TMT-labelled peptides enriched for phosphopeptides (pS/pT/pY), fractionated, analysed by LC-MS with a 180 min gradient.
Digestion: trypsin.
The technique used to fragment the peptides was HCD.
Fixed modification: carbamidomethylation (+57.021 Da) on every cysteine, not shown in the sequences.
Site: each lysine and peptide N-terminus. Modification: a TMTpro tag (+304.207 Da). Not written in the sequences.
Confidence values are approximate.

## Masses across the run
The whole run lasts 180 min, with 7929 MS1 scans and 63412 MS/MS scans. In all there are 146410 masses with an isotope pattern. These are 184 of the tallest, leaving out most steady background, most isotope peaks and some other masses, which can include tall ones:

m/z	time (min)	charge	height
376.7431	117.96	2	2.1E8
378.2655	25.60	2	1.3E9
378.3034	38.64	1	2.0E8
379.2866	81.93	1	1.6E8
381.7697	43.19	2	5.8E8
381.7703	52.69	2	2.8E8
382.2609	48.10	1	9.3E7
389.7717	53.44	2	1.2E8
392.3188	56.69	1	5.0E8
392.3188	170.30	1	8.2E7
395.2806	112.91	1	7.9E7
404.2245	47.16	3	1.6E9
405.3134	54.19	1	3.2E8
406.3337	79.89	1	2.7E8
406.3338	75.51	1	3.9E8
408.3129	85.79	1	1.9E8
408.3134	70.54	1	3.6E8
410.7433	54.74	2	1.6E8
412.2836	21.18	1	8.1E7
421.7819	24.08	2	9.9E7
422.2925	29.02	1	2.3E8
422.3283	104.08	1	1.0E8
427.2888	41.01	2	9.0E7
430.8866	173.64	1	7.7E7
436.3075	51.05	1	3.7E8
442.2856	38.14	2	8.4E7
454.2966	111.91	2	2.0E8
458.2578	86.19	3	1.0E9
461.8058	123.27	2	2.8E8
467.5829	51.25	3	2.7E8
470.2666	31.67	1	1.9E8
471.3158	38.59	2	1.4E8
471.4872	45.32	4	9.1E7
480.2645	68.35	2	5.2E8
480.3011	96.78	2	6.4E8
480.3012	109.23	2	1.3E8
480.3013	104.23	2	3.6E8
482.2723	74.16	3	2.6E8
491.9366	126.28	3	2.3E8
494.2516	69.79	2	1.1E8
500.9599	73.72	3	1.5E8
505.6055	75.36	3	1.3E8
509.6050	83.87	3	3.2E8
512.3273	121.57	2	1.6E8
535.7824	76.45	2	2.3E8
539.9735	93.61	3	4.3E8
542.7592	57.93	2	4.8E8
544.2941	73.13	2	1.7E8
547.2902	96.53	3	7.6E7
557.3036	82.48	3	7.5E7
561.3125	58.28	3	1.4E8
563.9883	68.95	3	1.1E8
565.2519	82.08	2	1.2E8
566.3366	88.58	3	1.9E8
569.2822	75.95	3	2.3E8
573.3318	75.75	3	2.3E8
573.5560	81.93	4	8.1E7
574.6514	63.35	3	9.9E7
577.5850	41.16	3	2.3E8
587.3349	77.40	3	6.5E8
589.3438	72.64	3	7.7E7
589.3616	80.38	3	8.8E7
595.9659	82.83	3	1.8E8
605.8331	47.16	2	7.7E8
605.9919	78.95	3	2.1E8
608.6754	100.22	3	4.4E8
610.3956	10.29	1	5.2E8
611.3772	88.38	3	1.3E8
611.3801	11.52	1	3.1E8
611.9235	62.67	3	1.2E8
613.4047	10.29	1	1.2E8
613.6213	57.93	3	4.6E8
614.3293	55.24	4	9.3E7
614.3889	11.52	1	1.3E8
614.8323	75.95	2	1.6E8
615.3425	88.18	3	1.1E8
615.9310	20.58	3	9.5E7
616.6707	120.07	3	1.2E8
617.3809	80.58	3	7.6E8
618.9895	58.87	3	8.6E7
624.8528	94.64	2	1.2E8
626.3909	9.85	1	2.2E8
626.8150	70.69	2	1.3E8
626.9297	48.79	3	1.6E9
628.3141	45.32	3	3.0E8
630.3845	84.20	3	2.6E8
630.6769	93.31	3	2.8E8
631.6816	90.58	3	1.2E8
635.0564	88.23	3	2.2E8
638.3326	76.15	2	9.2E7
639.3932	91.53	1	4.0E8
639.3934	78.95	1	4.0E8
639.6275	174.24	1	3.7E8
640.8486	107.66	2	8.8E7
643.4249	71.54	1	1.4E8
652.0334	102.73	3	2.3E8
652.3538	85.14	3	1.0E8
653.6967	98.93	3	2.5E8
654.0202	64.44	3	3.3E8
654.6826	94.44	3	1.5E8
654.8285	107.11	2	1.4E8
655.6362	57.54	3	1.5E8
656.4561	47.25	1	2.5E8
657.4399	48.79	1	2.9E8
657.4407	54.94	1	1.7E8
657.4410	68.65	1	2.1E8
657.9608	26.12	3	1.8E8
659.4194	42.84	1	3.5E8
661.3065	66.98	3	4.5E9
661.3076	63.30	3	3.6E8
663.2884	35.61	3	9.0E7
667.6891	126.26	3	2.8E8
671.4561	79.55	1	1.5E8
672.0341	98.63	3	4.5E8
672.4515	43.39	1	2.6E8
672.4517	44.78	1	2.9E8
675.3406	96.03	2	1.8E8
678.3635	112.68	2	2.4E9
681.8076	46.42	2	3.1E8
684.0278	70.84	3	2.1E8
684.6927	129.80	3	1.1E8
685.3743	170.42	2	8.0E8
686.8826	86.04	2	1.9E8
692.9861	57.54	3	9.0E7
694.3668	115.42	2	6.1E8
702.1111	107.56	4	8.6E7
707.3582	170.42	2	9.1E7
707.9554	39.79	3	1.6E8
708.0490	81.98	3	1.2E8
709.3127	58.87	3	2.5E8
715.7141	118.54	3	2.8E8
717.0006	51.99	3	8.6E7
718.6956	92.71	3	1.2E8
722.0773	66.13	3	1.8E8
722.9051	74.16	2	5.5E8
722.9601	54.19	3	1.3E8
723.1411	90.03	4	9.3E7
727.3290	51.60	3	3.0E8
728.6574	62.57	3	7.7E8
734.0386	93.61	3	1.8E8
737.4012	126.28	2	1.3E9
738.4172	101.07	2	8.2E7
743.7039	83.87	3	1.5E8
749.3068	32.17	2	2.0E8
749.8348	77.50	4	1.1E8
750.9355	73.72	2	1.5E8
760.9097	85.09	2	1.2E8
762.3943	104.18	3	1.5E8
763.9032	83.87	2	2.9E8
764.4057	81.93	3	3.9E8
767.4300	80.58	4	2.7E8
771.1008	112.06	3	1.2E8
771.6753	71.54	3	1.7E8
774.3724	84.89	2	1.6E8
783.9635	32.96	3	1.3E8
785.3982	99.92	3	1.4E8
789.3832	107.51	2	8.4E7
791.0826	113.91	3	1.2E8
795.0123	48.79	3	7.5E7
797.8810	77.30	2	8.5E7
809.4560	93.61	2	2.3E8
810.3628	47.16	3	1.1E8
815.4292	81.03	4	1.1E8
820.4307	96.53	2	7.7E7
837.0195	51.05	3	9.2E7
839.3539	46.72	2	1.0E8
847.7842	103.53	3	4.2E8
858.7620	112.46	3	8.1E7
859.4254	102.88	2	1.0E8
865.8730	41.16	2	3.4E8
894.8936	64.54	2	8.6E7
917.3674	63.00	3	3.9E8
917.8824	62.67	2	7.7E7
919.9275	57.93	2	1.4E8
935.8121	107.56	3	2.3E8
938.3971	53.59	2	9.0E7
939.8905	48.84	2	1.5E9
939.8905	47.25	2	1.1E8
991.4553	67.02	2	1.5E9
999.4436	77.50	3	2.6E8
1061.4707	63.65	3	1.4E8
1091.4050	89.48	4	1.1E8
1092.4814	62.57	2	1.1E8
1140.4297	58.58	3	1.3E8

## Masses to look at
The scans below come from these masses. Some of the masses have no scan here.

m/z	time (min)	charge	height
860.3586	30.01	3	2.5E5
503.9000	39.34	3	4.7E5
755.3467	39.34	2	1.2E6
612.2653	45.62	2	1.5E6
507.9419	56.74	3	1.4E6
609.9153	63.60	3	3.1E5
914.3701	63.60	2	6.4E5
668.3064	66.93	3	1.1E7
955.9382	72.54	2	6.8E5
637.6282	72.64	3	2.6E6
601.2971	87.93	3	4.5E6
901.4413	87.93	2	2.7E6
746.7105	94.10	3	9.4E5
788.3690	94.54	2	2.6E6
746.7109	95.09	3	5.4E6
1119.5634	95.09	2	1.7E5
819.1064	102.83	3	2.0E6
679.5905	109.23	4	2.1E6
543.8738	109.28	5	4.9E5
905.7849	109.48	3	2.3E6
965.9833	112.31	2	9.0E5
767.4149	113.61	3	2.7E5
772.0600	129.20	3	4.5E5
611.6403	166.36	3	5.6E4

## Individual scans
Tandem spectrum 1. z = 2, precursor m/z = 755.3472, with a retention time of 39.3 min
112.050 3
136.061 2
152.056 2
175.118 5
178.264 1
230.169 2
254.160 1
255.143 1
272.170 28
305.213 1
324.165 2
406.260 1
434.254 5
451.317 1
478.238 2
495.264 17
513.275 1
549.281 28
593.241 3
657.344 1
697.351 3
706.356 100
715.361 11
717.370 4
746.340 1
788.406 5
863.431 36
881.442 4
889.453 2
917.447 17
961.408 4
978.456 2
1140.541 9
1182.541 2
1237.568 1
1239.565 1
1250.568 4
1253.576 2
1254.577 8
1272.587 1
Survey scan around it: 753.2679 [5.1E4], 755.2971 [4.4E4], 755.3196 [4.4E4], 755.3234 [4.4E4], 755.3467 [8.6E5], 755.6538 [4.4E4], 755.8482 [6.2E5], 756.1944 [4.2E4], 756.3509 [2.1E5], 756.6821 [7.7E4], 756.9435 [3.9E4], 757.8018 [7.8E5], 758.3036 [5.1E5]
Matches: {"EDPAAEPGS[+79.9663]PR": 0.98}
Interpreted peaks:
706.36  parent-H3PO4++
863.43  y9-H3PO4
549.28  b2
272.17  y2
495.26  y5-H3PO4
917.45  b6
1140.54  b9-H3PO4
788.41  b5
434.25  b1
175.12  y1
961.41  y9
717.37  b4
593.24  y5
889.45  a6
978.46  y10-H3PO4
305.21  tag ion
255.14  y2-NH3
406.26  a1
254.16  y2-H2O
746.34  parent-H2O++

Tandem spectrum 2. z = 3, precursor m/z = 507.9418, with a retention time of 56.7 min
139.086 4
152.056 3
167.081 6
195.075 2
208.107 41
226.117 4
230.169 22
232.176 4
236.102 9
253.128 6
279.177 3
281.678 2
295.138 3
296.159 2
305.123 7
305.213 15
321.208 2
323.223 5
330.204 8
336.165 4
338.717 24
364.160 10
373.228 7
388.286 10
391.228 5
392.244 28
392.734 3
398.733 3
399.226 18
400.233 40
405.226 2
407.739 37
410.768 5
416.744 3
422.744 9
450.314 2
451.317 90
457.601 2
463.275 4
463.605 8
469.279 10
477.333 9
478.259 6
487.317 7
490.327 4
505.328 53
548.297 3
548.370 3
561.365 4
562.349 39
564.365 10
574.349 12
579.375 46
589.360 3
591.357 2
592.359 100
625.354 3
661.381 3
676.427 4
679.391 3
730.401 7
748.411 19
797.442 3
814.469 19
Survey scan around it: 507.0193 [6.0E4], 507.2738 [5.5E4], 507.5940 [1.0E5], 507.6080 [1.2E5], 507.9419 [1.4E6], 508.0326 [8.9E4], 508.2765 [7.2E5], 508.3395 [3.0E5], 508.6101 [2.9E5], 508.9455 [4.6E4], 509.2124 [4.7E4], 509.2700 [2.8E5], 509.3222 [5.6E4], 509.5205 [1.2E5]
Matches: {"SISSS[+79.9663]PQK": 0.99}
Interpreted peaks:
592.36  b3
451.32  y1
505.33  b2
579.38  y2
562.35  y2-NH3
392.24  b1
338.72  y3++
748.41  b5-H3PO4
305.21  tag ion
574.35  b3-H2O
564.37  a3
477.33  a2
330.20  y3-NH3++
373.23  y4-H3PO4++
487.32  b2-H2O
676.43  y3
561.37  y2-H2O
226.12  internal PQ
661.38  b4-H2O
416.74  y5-H3PO4++
679.39  b4
281.68  y2-NH3++

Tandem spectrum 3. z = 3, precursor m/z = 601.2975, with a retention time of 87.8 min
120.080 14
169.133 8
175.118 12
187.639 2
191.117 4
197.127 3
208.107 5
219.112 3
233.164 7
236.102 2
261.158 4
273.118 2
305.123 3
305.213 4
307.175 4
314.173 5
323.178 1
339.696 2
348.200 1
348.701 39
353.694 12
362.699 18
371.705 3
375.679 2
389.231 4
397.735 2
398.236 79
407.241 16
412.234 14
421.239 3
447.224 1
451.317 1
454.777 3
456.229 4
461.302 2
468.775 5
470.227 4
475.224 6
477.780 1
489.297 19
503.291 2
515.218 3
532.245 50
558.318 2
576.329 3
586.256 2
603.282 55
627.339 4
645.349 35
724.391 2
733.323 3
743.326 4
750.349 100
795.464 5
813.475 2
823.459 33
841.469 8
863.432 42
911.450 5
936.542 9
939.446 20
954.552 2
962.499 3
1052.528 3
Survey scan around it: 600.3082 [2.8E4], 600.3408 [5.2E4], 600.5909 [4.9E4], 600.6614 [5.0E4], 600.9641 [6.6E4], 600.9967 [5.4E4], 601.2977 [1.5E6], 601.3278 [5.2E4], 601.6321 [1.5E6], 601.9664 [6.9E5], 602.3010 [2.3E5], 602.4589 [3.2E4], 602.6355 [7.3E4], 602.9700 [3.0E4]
Matches: {"PSSS[+79.9663]PVIFAGGQDR": 0.95}
Interpreted peaks:
750.35  y7
603.28  y6
532.25  y5
863.43  y8
645.35  b4-H3PO4
939.45  b6
489.30  b2
120.08  imm(F)
175.12  y1
841.47  b6-H3PO4
169.13  internal PV-CO
233.16  internal IF-CO
475.22  y4
911.45  a6
305.21  tag ion
261.16  internal IF
191.12  internal FA-CO
743.33  b4
962.50  y9
1052.53  b7
733.32  y7-NH3
219.11  internal FA
576.33  b3
515.22  y5-NH3
197.13  internal PV
954.55  b7-H3PO4
375.68  y7++
586.26  y6-NH3
558.32  b3-H2O
273.12  y2-NH3
461.30  a2

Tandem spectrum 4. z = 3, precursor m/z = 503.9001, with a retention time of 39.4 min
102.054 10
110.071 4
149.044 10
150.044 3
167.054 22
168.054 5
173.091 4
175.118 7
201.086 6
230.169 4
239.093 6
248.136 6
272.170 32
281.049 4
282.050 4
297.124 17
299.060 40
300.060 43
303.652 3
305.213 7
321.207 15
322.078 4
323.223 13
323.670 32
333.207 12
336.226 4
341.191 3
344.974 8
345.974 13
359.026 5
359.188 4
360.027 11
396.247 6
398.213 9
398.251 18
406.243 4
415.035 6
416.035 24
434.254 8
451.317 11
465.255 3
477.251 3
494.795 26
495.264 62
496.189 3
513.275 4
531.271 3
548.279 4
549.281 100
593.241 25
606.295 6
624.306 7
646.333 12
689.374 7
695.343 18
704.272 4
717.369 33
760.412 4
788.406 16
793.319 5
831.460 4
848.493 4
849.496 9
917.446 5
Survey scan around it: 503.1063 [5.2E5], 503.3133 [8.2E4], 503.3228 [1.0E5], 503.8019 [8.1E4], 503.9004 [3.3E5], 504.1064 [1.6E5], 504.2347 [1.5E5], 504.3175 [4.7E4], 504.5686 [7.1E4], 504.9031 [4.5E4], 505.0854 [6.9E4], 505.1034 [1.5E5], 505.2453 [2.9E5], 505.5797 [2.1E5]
Same neutral mass as scan 1, in a different charge state and at about the same time. Shared peaks include scan 1's b1, b2, b4, b5, b6, y1, y2 and y5.
Matches: {"EDPAAEPGS[+79.9663]PR": 0.98}
Interpreted peaks:
549.28  b2
495.26  y5-H3PO4
717.37  b4
272.17  y2
593.24  y5
695.34  y7-H3PO4
297.12  y5++
788.41  b5
646.33  b3
102.05  imm(E)
398.21  y4-H3PO4
434.25  b1
689.37  a4
175.12  y1
305.21  tag ion
624.31  y6-H3PO4
201.09  internal AE
248.14  y5-H3PO4++
917.45  b6
793.32  y7
704.27  y6-H2O
322.08  internal PGS[+79.9663]
173.09  internal AE-CO
760.41  a5
341.19  y3-H3PO4
531.27  b2-H2O
496.19  y4

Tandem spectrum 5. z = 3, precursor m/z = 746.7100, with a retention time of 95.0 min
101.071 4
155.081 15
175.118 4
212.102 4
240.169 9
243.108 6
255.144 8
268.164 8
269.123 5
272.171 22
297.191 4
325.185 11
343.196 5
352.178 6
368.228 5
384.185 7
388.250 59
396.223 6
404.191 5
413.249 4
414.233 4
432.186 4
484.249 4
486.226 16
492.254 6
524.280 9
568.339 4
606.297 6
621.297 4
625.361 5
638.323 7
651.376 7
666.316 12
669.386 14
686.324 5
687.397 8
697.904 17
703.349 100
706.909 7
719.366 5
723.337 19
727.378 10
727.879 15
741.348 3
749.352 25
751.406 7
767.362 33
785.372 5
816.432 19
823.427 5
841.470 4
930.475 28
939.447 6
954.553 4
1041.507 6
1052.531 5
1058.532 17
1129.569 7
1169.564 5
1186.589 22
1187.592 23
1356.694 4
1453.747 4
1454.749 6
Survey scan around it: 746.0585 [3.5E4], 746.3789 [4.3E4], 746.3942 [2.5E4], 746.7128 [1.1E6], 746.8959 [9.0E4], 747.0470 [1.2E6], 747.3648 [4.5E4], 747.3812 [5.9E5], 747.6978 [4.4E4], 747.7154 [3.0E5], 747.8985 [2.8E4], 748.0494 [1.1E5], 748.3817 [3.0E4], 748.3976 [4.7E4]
Matches: {"T[+79.9663]PTTPGLGAQNLPNGYPR": 0.99}
Interpreted peaks:
703.35  y6
767.36  b4-H2O
930.48  y8
1187.59  y11 isotope
272.17  y2
1186.59  y11
816.43  y7
1058.53  y9
486.23  b1
727.88  y14++ isotope
155.08  internal PG
666.32  b3-H2O
325.19  internal NLP
727.38  y14++
524.28  internal PGLGAQ
687.40  b4-H3PO4
268.16  internal PGL
255.14  y2-NH3
1129.57  y10
396.22  internal PGLGA
939.45  b6
492.25  y4
1454.75  y14 isotope
1041.51  y9-NH3
243.11  internal QN
606.30  y5
352.18  y6++
1169.56  y11-NH3
686.32  y6-NH3
1052.53  b7
269.12  internal PNG
785.37  b4
841.47  b6-H3PO4
1356.69  y13
212.10  internal PN
175.12  y1
432.19  internal PNGY
101.07  imm(Q)
1453.75  y14
954.55  b7-H3PO4

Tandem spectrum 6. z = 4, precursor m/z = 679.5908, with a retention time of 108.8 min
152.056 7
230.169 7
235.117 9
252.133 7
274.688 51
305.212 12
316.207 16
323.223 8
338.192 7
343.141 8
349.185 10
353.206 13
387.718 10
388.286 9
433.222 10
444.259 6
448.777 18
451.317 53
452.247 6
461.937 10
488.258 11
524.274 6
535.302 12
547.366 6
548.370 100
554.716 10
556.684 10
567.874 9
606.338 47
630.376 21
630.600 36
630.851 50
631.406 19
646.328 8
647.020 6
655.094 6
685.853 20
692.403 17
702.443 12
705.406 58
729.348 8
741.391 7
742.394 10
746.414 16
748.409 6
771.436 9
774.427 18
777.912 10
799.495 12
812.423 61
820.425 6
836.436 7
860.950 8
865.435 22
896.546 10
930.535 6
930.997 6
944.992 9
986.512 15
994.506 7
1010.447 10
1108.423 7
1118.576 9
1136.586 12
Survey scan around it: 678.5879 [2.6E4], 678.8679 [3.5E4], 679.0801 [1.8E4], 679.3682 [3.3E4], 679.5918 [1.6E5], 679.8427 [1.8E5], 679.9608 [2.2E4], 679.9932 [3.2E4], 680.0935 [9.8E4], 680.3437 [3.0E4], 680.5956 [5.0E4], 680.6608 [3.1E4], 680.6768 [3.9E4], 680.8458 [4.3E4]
Matches: {"TEAVCLSAPHLAS[+79.9663]PPAT[+79.9663]PK": 0.99}
Interpreted peaks:
548.37  y2
812.42  b13-H3PO4++
705.41  b4
451.32  y1
274.69  y2++
606.34  b3
865.44  b5
685.85  b10++
631.41  y3-H3PO4
448.78  y6-H3PO4++
316.21  y3-H3PO4++
535.30  b2
702.44  y4-H3PO4
799.50  y5-H3PO4
305.21  tag ion
1136.59  b8
896.55  y6-H3PO4
742.39  b11++
777.91  b12++
944.99  b16-H3PO4++
1118.58  b8-H2O
235.12  internal PH
860.95  b14-H3PO4++
741.39  y11-H3PO4++
655.09  parent-H3PO4++++
820.43  y13-H3PO4++

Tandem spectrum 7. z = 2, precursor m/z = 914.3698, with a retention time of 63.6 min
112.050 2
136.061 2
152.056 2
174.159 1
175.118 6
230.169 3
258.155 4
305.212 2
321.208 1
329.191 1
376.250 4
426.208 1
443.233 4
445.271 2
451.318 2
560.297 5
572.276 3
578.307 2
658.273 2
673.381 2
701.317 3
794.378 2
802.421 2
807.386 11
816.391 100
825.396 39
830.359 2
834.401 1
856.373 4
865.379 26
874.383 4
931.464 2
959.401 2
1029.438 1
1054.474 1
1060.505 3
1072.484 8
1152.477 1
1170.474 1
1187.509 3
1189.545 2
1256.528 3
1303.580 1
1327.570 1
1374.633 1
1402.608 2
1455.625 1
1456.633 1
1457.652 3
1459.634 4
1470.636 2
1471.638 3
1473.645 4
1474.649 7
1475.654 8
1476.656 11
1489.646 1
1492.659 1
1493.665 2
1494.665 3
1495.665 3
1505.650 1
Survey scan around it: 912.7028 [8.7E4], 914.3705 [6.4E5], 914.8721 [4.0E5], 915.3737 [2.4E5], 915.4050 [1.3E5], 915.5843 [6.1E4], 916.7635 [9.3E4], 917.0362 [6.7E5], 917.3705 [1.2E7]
Matches: {"AS[+79.9663]DLEEEENAT[+79.9663]R": 0.99}
Interpreted peaks:
865.38  parent-H3PO4++
1072.48  y9-H3PO4
175.12  y1
560.30  b3-H3PO4
443.23  y4-H3PO4
376.25  b1
258.16  y2-H3PO4
1060.51  b7-H3PO4
701.32  y6-H3PO4
1187.51  y10-H3PO4
572.28  y5-H3PO4
1189.55  b8-H3PO4
305.21  tag ion
445.27  b2-H3PO4
830.36  y7-H3PO4
658.27  b3
673.38  b4-H3PO4
802.42  b5-H3PO4
931.46  b6-H3PO4
959.40  y8-H3PO4
1303.58  b9-H3PO4
329.19  y3-H3PO4
1374.63  b10-H3PO4
1029.44  b6

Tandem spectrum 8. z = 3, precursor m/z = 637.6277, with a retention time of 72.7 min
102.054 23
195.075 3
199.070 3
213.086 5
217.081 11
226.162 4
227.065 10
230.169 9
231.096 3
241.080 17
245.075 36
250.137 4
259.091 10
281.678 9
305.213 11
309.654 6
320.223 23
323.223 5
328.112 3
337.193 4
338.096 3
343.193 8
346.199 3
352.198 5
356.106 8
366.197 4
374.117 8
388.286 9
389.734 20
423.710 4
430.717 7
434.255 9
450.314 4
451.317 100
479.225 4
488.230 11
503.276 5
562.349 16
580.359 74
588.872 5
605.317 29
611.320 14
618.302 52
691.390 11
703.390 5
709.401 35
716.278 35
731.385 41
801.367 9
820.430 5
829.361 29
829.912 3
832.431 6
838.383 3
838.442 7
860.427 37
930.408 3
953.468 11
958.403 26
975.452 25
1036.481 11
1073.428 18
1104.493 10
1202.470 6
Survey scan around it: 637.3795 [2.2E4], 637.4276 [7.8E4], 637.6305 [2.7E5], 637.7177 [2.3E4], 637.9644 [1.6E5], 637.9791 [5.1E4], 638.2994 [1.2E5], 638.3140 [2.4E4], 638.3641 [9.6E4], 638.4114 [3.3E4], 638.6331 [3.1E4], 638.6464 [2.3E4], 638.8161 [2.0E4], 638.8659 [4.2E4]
Matches: {"ES[+79.9663]DLEDEEEK": 0.99}
Interpreted peaks:
451.32  y1
580.36  y2
618.30  b3-H3PO4
731.39  b4-H3PO4
860.43  b5-H3PO4
245.08  internal ED
709.40  y3
716.28  b3
829.36  b4
958.40  b5
975.45  b6-H3PO4
102.05  imm(E)
1073.43  b6
241.08  internal EE-H2O
562.35  y2-H2O
691.39  y3-H2O
953.47  y5
217.08  internal ED-CO
305.21  tag ion
227.07  internal ED-H2O
1104.49  b7-H3PO4
259.09  internal EE
281.68  y2-H2O++
801.37  a4
434.26  b1
374.12  internal EDE
356.11  internal EDE-H2O
838.44  y4
1202.47  b7
820.43  y4-H2O
503.28  b2-H3PO4
226.16  y1++
346.20  y3-H2O++
930.41  a5
231.10  internal EE-CO

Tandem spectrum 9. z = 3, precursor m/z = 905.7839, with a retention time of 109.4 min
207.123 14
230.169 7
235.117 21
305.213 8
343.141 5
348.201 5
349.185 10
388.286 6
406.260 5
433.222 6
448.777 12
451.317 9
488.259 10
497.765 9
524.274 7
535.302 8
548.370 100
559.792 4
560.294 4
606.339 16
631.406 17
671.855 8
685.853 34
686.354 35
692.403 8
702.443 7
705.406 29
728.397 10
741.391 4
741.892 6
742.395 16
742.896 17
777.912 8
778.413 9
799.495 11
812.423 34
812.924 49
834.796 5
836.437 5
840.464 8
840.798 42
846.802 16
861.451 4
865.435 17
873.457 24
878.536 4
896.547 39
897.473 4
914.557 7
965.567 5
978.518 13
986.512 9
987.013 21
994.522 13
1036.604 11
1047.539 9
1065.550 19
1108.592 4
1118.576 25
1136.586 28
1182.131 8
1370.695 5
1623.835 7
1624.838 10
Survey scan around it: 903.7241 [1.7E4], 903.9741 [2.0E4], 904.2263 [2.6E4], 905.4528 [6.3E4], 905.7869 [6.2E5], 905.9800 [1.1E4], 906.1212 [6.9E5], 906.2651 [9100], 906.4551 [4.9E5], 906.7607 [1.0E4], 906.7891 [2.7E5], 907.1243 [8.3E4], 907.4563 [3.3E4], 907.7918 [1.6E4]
Same neutral mass as scan 6, at another charge. The peaks in common include scan 6's b4, b5, b8, b10++, b11++, b12++, y1 and y2.
Matches: {"TEAVCLSAPHLAS[+79.9663]PPAT[+79.9663]PK": 0.99}
Interpreted peaks:
548.37  y2
812.92  b13-H3PO4++ isotope
896.55  y6-H3PO4
686.35  b10++ isotope
812.42  b13-H3PO4++
685.85  b10++
705.41  b4
1136.59  b8
1118.58  b8-H2O
235.12  internal PH
1065.55  b7
631.41  y3-H3PO4
742.90  b11++ isotope
865.44  b5
742.40  b11++
606.34  b3
207.12  internal PH-CO
994.52  y6
978.52  b6
448.78  y6-H3PO4++
799.50  y5-H3PO4
1624.84  b13-H3PO4 isotope
1047.54  b7-H2O
778.41  b12++ isotope
451.32  y1
497.77  y6++
535.30  b2
305.21  tag ion
777.91  b12++
1623.84  b13-H3PO4
702.44  y4-H3PO4
741.89  y11-H3PO4++ isotope
406.26  b1
1370.70  b10
348.20  internal PHL
1108.59  a8
741.39  y11-H3PO4++
897.47  y5

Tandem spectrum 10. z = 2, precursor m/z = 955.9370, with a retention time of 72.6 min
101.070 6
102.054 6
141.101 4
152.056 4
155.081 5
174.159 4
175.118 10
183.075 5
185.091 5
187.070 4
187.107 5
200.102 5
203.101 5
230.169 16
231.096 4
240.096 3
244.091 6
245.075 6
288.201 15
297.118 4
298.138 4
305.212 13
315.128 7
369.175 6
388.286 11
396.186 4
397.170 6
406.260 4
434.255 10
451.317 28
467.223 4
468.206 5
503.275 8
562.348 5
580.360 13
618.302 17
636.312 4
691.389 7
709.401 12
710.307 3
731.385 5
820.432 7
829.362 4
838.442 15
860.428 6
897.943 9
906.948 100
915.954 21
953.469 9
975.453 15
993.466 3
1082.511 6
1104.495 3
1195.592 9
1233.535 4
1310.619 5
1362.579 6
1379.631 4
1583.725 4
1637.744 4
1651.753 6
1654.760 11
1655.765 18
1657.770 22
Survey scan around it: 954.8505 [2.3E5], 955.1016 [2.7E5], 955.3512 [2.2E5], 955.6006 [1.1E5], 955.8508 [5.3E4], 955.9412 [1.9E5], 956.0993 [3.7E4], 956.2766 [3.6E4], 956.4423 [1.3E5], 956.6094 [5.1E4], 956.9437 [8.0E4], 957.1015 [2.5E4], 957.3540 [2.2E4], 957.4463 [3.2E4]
The same neutral mass as scan 8, in a different charge state and at about the same time. Recurring here: that scan's b1, b4, y1, y2, y3, y4 and y5.
Matches: {"ES[+79.9663]DLEDEEEK": 0.99}
Interpreted peaks:
906.95  parent-H3PO4++
451.32  y1
618.30  b3-H3PO4
838.44  y4
975.45  b6-H3PO4
305.21  tag ion
580.36  y2
709.40  y3
434.26  b1
1195.59  y7
953.47  y5
503.28  b2-H3PO4
691.39  y3-H2O
820.43  y4-H2O
860.43  b5-H3PO4
102.05  imm(E)
1362.58  b9-H3PO4
245.08  internal ED
1082.51  y6
731.39  b4-H3PO4
562.35  y2-H2O
1310.62  y8
1379.63  y9-H3PO4
1233.54  b8-H3PO4
406.26  a1
829.36  b4
1104.50  b7-H3PO4

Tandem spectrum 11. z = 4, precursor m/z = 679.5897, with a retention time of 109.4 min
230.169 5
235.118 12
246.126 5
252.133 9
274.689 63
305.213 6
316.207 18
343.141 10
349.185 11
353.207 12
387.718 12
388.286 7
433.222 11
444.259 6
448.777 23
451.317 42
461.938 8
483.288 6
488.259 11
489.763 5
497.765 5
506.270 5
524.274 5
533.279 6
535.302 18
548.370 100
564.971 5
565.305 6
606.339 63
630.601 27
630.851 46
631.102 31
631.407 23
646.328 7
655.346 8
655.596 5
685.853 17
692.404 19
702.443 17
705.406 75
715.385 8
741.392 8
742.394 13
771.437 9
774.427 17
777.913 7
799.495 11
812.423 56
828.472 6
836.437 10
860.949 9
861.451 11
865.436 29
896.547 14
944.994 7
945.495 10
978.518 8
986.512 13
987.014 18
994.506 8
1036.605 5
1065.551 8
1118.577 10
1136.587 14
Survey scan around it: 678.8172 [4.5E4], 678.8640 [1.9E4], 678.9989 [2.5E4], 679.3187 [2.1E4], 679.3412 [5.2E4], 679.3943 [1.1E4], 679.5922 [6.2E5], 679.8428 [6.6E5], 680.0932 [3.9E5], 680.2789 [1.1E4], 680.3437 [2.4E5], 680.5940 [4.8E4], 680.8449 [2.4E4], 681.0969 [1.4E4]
Same neutral mass as scan 9, at another charge and at about the same time. The peaks in common include scan 9's b7, b8, b10++, b11++, b12++, y1, y2 and y6++.
Matches: {"TEAVCLSAPHLAS[+79.9663]PPAT[+79.9663]PK": 0.99}
Interpreted peaks:
548.37  y2
705.41  b4
606.34  b3
274.69  y2++
812.42  b13-H3PO4++
451.32  y1
865.44  b5
448.78  y6-H3PO4++
631.41  y3-H3PO4
535.30  b2
316.21  y3-H3PO4++
702.44  y4-H3PO4
685.85  b10++
896.55  y6-H3PO4
1136.59  b8
742.39  b11++
235.12  internal PH
799.50  y5-H3PO4
861.45  b14-H3PO4++ isotope
945.50  b16-H3PO4++ isotope
1118.58  b8-H2O
860.95  b14-H3PO4++
1065.55  b7
978.52  b6
741.39  y11-H3PO4++
944.99  b16-H3PO4++
777.91  b12++
305.21  tag ion
497.77  y6++

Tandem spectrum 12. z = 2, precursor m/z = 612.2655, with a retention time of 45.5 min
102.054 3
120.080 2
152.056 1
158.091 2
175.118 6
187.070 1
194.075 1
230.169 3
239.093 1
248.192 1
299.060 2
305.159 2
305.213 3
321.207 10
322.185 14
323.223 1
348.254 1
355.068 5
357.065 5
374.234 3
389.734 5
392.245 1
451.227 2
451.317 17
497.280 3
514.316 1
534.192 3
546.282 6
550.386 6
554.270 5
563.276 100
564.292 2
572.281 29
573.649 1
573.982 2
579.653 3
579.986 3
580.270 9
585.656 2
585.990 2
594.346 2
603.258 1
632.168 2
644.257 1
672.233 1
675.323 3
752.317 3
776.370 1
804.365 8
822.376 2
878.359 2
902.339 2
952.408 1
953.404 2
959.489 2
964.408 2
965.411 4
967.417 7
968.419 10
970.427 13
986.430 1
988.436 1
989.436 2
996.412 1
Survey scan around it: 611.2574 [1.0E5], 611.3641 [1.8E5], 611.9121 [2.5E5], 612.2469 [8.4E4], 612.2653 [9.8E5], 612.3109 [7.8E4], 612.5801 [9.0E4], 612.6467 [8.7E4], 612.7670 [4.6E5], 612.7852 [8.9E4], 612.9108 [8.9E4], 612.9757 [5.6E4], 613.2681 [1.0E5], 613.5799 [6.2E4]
Matches: {"S[+79.9663]GDEEFR": 0.98}
Interpreted peaks:
563.28  parent-H3PO4++
322.19  y2
580.27  y4
804.37  b5-H3PO4
175.12  y1
546.28  b3-H3PO4
752.32  y6
305.21  tag ion
675.32  b4-H3PO4
102.05  imm(E)
305.16  y2-NH3
451.23  y3
902.34  b5
158.09  y1-NH3
120.08  imm(F)
644.26  b3
603.26  parent-H2O++

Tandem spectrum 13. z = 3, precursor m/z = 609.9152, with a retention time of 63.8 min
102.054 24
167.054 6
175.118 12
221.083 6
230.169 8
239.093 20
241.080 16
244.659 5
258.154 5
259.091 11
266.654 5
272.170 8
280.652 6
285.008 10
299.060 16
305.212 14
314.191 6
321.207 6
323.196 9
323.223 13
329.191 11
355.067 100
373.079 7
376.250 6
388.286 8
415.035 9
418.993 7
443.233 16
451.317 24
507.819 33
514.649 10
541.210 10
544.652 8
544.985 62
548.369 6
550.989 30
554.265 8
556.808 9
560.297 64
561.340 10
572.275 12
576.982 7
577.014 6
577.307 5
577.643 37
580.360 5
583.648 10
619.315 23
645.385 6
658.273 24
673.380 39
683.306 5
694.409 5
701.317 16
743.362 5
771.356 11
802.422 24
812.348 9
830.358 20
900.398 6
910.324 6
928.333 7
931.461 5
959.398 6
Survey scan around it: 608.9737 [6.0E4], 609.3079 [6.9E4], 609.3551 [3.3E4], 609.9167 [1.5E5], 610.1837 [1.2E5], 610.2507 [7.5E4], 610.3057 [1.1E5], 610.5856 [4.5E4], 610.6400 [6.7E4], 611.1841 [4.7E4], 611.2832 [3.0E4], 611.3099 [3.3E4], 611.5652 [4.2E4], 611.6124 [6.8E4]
Same neutral mass as scan 7, in a different charge state and at about the same time. Recurring here: that scan's b1, b3 and y1.
Matches: {"AS[+79.9663]DLEEEENAT[+79.9663]R": 0.99}
Interpreted peaks:
560.30  b3-H3PO4
673.38  b4-H3PO4
802.42  b5-H3PO4
102.05  imm(E)
658.27  b3
830.36  y7-H3PO4
443.23  y4-H3PO4
701.32  y6-H3PO4
305.21  tag ion
175.12  y1
572.28  y5-H3PO4
329.19  y3-H3PO4
771.36  b4
541.21  y4
928.33  y7
376.25  b1
900.40  b5
959.40  y8-H3PO4
910.32  y7-H2O
931.46  b6-H3PO4
258.15  y2-H3PO4
743.36  a4

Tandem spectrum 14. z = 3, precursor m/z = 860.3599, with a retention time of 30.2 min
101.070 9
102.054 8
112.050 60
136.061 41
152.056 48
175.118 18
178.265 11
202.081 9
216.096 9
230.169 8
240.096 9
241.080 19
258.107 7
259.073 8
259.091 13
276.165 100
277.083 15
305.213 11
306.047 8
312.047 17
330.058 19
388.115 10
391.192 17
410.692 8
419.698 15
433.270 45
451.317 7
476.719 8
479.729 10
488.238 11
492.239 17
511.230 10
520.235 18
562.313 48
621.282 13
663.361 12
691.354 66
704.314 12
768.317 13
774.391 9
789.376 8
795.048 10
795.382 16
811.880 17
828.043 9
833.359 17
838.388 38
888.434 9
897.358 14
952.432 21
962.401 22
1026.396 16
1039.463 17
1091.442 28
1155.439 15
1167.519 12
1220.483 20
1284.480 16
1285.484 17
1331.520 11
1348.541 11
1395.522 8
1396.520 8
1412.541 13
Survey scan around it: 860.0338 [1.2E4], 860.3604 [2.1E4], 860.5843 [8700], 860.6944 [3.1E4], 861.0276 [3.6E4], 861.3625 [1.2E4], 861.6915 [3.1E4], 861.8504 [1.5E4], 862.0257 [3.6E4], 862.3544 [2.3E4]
Matches: {"QEEM[+15.9949]NSQQEEEEM[+15.9949]ETDTR": 0.99}
Interpreted peaks:
276.17  y2
691.35  b3
562.31  b2
433.27  b1
838.39  b4
1091.44  y9-CH4SO
962.40  y8-CH4SO
952.43  b5
1220.48  y10-CH4SO
241.08  internal EE-H2O
175.12  y1
1039.46  b6
391.19  y3
833.36  y7-CH4SO
1285.48  y10 isotope
492.24  y4
1026.40  y8
1284.48  y10
1155.44  y9
277.08  internal EM[+15.9949]
897.36  y7
1412.54  y11
259.09  internal EE
621.28  y5
768.32  y6
704.31  y6-CH4SO
663.36  a3
1167.52  b7
1348.54  y11-CH4SO
305.21  tag ion
774.39  b4-CH4SO
888.43  b5-CH4SO
101.07  imm(Q)
216.10  internal SQ
240.10  internal QE-H2O
202.08  internal NS
259.07  internal EM[+15.9949]-H2O
1396.52  y11-NH3 isotope
102.05  imm(E)
1395.52  y11-NH3
258.11  internal QE

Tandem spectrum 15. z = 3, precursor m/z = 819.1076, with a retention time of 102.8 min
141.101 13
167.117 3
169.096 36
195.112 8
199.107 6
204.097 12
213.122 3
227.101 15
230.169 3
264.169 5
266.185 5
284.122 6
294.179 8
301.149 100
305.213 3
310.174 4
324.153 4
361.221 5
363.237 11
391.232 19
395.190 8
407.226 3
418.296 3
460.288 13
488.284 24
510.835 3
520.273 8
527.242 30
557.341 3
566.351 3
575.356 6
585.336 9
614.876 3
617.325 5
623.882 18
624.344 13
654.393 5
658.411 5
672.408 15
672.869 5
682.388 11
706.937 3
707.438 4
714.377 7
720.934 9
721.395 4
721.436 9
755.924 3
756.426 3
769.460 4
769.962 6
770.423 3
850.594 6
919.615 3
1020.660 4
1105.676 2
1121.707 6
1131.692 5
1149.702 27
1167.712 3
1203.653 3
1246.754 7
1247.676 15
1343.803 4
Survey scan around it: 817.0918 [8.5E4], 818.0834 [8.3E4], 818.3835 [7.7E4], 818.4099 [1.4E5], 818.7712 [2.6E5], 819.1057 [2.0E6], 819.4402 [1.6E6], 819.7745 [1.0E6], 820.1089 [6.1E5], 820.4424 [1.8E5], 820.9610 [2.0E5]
Matches: {"LKS[+79.9663]TEPPPPPPVPEPAN": 0.80, "LKST[+79.9663]EPPPPPPVPEPAN": 0.20}
Interpreted peaks for the leading candidate:
301.15  y3
169.10  internal PA
527.24  y5
1149.70  b5-H3PO4
488.28  internal PPPPV
391.23  internal PPPV
623.88  b6-H3PO4++
672.41  b7-H3PO4++
1247.68  b5
227.10  internal EP
141.10  internal PA-CO
624.34  b5++
204.10  y2
721.44  b8-H3PO4++ isotope
720.93  b8-H3PO4++
585.34  internal PPPPPV
395.19  internal PEPA
294.18  internal PPV
195.11  internal PP
520.27  internal PPVPE
1246.75  b6-H3PO4
575.36  b5-H3PO4++
284.12  y3-NH3
769.96  b9-H3PO4++ isotope
850.59  b2
199.11  internal EP-CO
672.87  b6++
617.33  internal PPPVPE
769.46  b9-H3PO4++
324.15  internal EPP
721.40  b7++
1020.66  b4-H3PO4
1343.80  b7-H3PO4
919.62  b3-H3PO4
418.30  b1
167.12  internal PP-CO
305.21  tag ion
510.84  b4-H3PO4++

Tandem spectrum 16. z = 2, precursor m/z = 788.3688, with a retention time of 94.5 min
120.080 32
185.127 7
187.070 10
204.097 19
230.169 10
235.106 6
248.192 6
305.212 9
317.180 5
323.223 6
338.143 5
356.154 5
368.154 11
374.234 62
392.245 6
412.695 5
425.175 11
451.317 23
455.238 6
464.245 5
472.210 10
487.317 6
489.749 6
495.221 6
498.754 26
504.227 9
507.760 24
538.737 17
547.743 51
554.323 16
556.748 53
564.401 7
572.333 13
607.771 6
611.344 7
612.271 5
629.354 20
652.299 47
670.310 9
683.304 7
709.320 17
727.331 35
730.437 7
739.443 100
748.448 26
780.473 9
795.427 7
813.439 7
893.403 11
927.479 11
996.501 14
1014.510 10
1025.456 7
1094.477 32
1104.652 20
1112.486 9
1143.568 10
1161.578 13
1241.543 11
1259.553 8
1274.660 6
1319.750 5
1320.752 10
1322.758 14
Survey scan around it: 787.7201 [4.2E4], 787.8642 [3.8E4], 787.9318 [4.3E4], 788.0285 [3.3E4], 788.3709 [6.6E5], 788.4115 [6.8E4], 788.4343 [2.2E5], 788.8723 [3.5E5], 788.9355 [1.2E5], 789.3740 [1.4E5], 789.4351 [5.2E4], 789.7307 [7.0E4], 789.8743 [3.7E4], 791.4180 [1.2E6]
Matches: {"S[+79.9663]PTGPSNSFLAN": 0.99}
Interpreted peaks:
652.30  b3-H2O
727.33  b4
1094.48  b8-H2O
120.08  imm(F)
629.35  b4-H3PO4
204.10  y2
709.32  b4-H2O
572.33  b3-H3PO4
1161.58  b9-H3PO4
1241.54  b9-H2O
927.48  b7-H3PO4
893.40  b6-H2O
187.07  y2-NH3
1014.51  b8-H3PO4
472.21  b1
305.21  tag ion
1112.49  b8
670.31  b3
1259.55  b9
813.44  b6-H3PO4
1025.46  b7
1274.66  b10-H3PO4
356.15  internal GPSN
464.25  y4
317.18  y3

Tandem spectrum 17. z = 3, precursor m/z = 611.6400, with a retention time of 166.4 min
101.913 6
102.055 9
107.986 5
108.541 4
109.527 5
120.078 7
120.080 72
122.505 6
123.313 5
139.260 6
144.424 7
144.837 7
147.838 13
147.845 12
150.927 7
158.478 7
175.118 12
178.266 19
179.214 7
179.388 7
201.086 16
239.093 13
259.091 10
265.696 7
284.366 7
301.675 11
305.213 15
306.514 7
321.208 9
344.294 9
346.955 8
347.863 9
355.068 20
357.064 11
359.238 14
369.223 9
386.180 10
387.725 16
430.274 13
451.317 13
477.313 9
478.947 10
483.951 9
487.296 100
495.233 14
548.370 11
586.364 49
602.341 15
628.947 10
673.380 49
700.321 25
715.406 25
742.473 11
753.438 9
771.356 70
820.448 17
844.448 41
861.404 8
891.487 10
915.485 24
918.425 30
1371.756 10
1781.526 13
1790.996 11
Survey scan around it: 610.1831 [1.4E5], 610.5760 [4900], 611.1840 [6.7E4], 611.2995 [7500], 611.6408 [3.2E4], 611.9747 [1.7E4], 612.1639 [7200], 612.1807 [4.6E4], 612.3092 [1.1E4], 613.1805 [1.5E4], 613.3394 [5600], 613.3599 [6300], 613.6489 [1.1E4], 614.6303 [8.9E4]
Matches: {"S[+79.9663]LDAFAEEVGAALR": 0.95}
Interpreted peaks:
487.30  y5
120.08  imm(F)
771.36  b4
586.36  y6
673.38  b4-H3PO4
844.45  y8
918.43  b5
700.32  b3
715.41  y7
915.49  y9
820.45  b5-H3PO4
201.09  internal AE
602.34  b3-H3PO4
305.21  tag ion
359.24  y3
430.27  y4
175.12  y1
891.49  b6-H3PO4
259.09  internal EE
102.06  imm(E)

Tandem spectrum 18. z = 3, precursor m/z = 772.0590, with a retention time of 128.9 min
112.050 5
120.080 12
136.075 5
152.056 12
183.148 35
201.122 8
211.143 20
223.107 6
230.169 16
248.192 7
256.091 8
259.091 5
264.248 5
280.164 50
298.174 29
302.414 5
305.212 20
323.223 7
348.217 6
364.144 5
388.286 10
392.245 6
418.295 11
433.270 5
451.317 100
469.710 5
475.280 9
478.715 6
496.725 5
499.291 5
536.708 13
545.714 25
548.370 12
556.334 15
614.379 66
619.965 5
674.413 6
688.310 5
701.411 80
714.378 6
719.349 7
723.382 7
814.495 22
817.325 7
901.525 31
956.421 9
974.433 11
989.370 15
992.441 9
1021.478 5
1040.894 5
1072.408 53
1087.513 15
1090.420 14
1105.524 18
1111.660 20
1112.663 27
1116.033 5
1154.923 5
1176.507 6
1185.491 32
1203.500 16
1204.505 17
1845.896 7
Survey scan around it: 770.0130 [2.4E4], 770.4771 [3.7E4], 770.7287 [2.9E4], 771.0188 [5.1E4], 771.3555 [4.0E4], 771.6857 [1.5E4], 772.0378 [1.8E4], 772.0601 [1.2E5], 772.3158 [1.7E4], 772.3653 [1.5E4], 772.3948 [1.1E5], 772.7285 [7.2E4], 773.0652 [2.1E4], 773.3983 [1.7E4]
Matches: {"ST[+79.9663]EDGDTLPLSLSYK": 0.95}
Interpreted peaks:
451.32  y1
701.41  y3
614.38  y2
1072.41  b7-H2O
280.16  internal PLS-H2O
183.15  internal LP-CO
1185.49  b8-H2O
901.53  y5
298.17  internal PLS
1112.66  y7 isotope
814.50  y4
211.14  internal LP
305.21  tag ion
1111.66  y7
1105.52  b8-H3PO4
1204.51  b8 isotope
1203.50  b8
989.37  b6
556.33  y7++
1090.42  b7
475.28  b2-H3PO4
992.44  b7-H3PO4
201.12  internal LS
817.33  b4
719.35  b4-H3PO4
392.25  b1
136.08  imm(Y)
499.29  y6-NH3++

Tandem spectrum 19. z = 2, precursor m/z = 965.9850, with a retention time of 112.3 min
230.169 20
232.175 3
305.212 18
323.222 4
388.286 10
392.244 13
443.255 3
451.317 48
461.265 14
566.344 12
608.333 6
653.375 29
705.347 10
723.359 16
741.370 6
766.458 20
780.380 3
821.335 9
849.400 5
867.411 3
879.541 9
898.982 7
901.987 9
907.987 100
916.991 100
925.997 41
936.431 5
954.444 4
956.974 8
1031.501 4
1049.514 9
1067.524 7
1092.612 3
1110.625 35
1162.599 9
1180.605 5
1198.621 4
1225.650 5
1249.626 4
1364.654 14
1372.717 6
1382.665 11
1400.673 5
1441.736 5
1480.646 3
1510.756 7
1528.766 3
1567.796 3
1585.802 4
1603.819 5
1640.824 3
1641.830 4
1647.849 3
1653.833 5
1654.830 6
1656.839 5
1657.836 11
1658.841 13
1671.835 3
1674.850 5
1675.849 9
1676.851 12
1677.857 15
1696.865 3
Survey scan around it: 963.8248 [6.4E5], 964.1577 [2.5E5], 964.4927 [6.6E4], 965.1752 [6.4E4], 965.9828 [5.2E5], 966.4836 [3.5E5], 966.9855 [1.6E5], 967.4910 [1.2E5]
Matches: {"SS[+79.9663]FDGSSLLSDK": 0.99}
Interpreted peaks:
916.99  parent-H3PO4++
451.32  y1
1110.63  y8
653.38  y3
766.46  y4
305.21  tag ion
723.36  b4-H3PO4
461.27  b2-H3PO4
392.24  b1
566.34  y2
1382.67  b11-H3PO4
821.34  b4
879.54  y5
956.97  parent-H2O++
1067.52  b8-H3PO4
608.33  b3-H3PO4
1372.72  y10
1441.74  y11-H3PO4
1180.61  b9-H3PO4
1225.65  y9
954.44  b7-H3PO4
867.41  b6-H3PO4
1480.65  b11
1092.61  y8-H2O
780.38  b5-H3PO4

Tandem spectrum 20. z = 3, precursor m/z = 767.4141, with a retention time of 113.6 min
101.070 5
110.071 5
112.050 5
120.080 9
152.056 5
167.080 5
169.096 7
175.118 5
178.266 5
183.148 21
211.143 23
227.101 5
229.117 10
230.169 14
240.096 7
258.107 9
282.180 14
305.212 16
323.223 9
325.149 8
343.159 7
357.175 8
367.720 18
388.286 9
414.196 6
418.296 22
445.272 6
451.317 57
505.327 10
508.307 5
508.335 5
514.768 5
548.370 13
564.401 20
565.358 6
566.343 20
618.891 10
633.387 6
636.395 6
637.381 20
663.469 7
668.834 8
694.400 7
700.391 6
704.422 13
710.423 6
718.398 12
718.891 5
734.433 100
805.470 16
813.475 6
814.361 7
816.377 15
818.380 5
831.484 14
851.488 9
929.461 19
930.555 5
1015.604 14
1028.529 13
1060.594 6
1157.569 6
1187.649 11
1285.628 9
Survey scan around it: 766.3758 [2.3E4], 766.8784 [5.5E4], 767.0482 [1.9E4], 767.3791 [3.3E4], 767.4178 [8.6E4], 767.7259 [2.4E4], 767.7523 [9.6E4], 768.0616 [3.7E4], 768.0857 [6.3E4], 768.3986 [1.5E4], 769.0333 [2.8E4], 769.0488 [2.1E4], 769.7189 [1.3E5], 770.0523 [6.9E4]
Matches: {"ISS[+79.9663]SGIVEQPLAPADK": 0.65, "ISSS[+79.9663]GIVEQPLAPADK": 0.35}
Interpreted peaks for the leading candidate:
734.43  y4
451.32  y1
211.14  internal PL
418.30  b1
183.15  internal PL-CO
637.38  y3
566.34  y2
929.46  b6
367.72  y4++
305.21  tag ion
805.47  y5
816.38  b5
831.48  b6-H3PO4
282.18  internal PLA
1015.60  y7
1028.53  b7
718.40  b5-H3PO4
1187.65  b9-H3PO4
505.33  b2
229.12  internal VE
258.11  internal EQ
1285.63  b9
357.18  internal VEQ
169.10  internal AP
240.10  internal EQ-H2O
1157.57  b8
930.56  b7-H3PO4
101.07  imm(Q)
508.31  y7++

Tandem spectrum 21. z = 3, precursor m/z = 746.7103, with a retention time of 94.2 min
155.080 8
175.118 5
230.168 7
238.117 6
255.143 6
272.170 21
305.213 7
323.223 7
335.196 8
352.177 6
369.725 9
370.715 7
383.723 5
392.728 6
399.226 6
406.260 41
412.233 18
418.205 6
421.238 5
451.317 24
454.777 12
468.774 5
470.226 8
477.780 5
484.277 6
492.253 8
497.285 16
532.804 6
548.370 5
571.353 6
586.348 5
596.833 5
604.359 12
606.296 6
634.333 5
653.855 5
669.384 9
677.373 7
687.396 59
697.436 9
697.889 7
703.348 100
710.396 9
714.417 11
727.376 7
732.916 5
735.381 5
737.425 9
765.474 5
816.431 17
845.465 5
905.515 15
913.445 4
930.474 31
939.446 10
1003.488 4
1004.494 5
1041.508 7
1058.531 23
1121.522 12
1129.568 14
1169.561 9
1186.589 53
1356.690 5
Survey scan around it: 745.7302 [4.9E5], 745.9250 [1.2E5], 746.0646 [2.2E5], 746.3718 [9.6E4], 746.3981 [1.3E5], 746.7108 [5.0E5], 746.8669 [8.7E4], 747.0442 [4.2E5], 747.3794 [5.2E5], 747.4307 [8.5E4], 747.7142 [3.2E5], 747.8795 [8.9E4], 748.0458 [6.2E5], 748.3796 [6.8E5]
Same precursor as scan 5. A modification may sit on another residue here, which would move the fragments between the two sites. Shared peaks include that scan's y6++, y7, y8, y9, y10, y11, y13 and y14++.
Matches: {"TPTT[+79.9663]PGLGAQNLPNGYPR": 0.95}
Interpreted peaks:
703.35  y6
687.40  b4-H3PO4
1186.59  y11
406.26  b1
930.47  y8
1058.53  y9
272.17  y2
816.43  y7
1129.57  y10
604.36  b3
939.45  b6
1169.56  y11-NH3
492.25  y4
155.08  internal PG
305.21  tag ion
1041.51  y9-NH3
727.38  y14++
606.30  y5
352.18  y6++
238.12  y4-NH3++
255.14  y2-NH3
418.21  y3-NH3
175.12  y1
586.35  b3-H2O
1356.69  y13
913.45  y8-NH3

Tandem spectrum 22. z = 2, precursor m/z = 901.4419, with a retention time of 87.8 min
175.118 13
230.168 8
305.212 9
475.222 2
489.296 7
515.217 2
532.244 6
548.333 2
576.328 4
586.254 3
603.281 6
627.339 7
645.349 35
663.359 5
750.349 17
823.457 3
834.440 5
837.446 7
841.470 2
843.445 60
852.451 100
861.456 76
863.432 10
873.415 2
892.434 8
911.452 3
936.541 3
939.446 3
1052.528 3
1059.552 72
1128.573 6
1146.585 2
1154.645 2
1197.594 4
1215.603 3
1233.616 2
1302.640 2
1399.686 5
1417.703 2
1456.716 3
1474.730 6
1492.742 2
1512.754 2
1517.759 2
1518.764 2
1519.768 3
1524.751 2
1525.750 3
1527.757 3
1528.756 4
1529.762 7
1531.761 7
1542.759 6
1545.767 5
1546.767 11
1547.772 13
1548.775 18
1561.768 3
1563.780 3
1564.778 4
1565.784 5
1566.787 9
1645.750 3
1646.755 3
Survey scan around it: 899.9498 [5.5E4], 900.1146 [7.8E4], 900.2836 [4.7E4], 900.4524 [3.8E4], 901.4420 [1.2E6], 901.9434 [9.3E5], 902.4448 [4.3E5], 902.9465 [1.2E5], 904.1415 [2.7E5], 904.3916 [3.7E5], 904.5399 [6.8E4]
Same neutral mass as scan 3, in a different charge state and at about the same time. Recurring here: that scan's b6, b7, y1, y4, y5, y6, y7 and y8.
Matches: {"PSSS[+79.9663]PVIFAGGQDR": 0.95}
Interpreted peaks:
852.45  parent-H3PO4++
1059.55  y10
645.35  b4-H3PO4
750.35  y7
175.12  y1
863.43  y8
305.21  tag ion
892.43  parent-H2O++
489.30  b2
1128.57  y11-H3PO4
532.24  y5
603.28  y6
576.33  b3
1215.60  y12-H3PO4
1052.53  b7
939.45  b6
911.45  a6
586.25  y6-NH3
475.22  y4
515.22  y5-NH3
841.47  b6-H3PO4
548.33  a3
1302.64  y13-H3PO4

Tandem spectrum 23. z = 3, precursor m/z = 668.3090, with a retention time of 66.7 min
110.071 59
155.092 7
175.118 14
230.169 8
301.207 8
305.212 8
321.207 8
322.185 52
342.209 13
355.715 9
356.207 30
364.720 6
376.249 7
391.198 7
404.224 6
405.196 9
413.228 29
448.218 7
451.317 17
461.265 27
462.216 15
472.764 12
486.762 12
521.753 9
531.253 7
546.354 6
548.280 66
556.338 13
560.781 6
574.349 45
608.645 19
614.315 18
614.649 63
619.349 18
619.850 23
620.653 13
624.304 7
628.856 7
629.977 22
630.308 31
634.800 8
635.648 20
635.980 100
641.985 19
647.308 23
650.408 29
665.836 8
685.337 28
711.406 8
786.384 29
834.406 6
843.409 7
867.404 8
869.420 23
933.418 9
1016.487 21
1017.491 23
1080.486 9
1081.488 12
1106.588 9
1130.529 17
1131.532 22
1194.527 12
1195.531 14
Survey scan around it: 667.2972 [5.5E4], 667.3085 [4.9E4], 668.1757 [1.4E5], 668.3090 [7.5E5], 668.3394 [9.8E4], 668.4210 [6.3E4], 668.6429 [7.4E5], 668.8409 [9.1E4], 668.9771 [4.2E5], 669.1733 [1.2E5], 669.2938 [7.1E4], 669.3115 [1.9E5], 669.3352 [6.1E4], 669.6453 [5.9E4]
Matches: {"S[+79.9663]SIHNFM[+15.9949]THPEFR": 0.60, "SS[+79.9663]IHNFM[+15.9949]THPEFR": 0.40}
Interpreted peaks for the leading candidate:
548.28  y4
110.07  imm(H)
322.19  y2
574.35  b3-H3PO4
356.21  b4-H3PO4++
413.23  b5-H3PO4++
786.38  y6
685.34  y5
461.27  b2-H3PO4
869.42  y7-CH4SO
1017.49  y8-CH4SO isotope
1131.53  y9-CH4SO isotope
1016.49  y8-CH4SO
635.65  parent-H3PO4+++
1130.53  y9-CH4SO
462.22  b5++
1195.53  y9 isotope
175.12  y1
1081.49  y8 isotope
1194.53  y9
486.76  b6-H3PO4++
405.20  b4++
1080.49  y8
933.42  y7
305.21  tag ion
711.41  b4-H3PO4

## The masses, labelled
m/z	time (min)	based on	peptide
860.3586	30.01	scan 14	QEEM[+15.9949]NSQQEEEEM[+15.9949]ETDTR
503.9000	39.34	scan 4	EDPAAEPGS[+79.9663]PR
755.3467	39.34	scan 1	EDPAAEPGS[+79.9663]PR
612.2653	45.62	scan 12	S[+79.9663]GDEEFR
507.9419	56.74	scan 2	SISSS[+79.9663]PQK
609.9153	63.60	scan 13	AS[+79.9663]DLEEEENAT[+79.9663]R
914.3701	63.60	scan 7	AS[+79.9663]DLEEEENAT[+79.9663]R
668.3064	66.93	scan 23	S[+79.9663]SIHNFM[+15.9949]THPEFR (site uncertain)
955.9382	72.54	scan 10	ES[+79.9663]DLEDEEEK
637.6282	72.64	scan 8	ES[+79.9663]DLEDEEEK
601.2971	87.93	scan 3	PSSS[+79.9663]PVIFAGGQDR
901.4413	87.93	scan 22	PSSS[+79.9663]PVIFAGGQDR
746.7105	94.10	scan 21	TPTT[+79.9663]PGLGAQNLPNGYPR
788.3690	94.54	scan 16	S[+79.9663]PTGPSNSFLAN
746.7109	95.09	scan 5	T[+79.9663]PTTPGLGAQNLPNGYPR
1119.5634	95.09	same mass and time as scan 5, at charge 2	T[+79.9663]PTTPGLGAQNLPNGYPR
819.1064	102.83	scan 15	LKS[+79.9663]TEPPPPPPVPEPAN (site uncertain)
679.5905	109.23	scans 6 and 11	TEAVCLSAPHLAS[+79.9663]PPAT[+79.9663]PK
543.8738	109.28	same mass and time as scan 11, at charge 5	TEAVCLSAPHLAS[+79.9663]PPAT[+79.9663]PK
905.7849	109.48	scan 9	TEAVCLSAPHLAS[+79.9663]PPAT[+79.9663]PK
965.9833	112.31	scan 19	SS[+79.9663]FDGSSLLSDK
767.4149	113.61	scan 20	ISS[+79.9663]SGIVEQPLAPADK (site uncertain)
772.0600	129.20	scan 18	ST[+79.9663]EDGDTLPLSLSYK
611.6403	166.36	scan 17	S[+79.9663]LDAFAEEVGAALR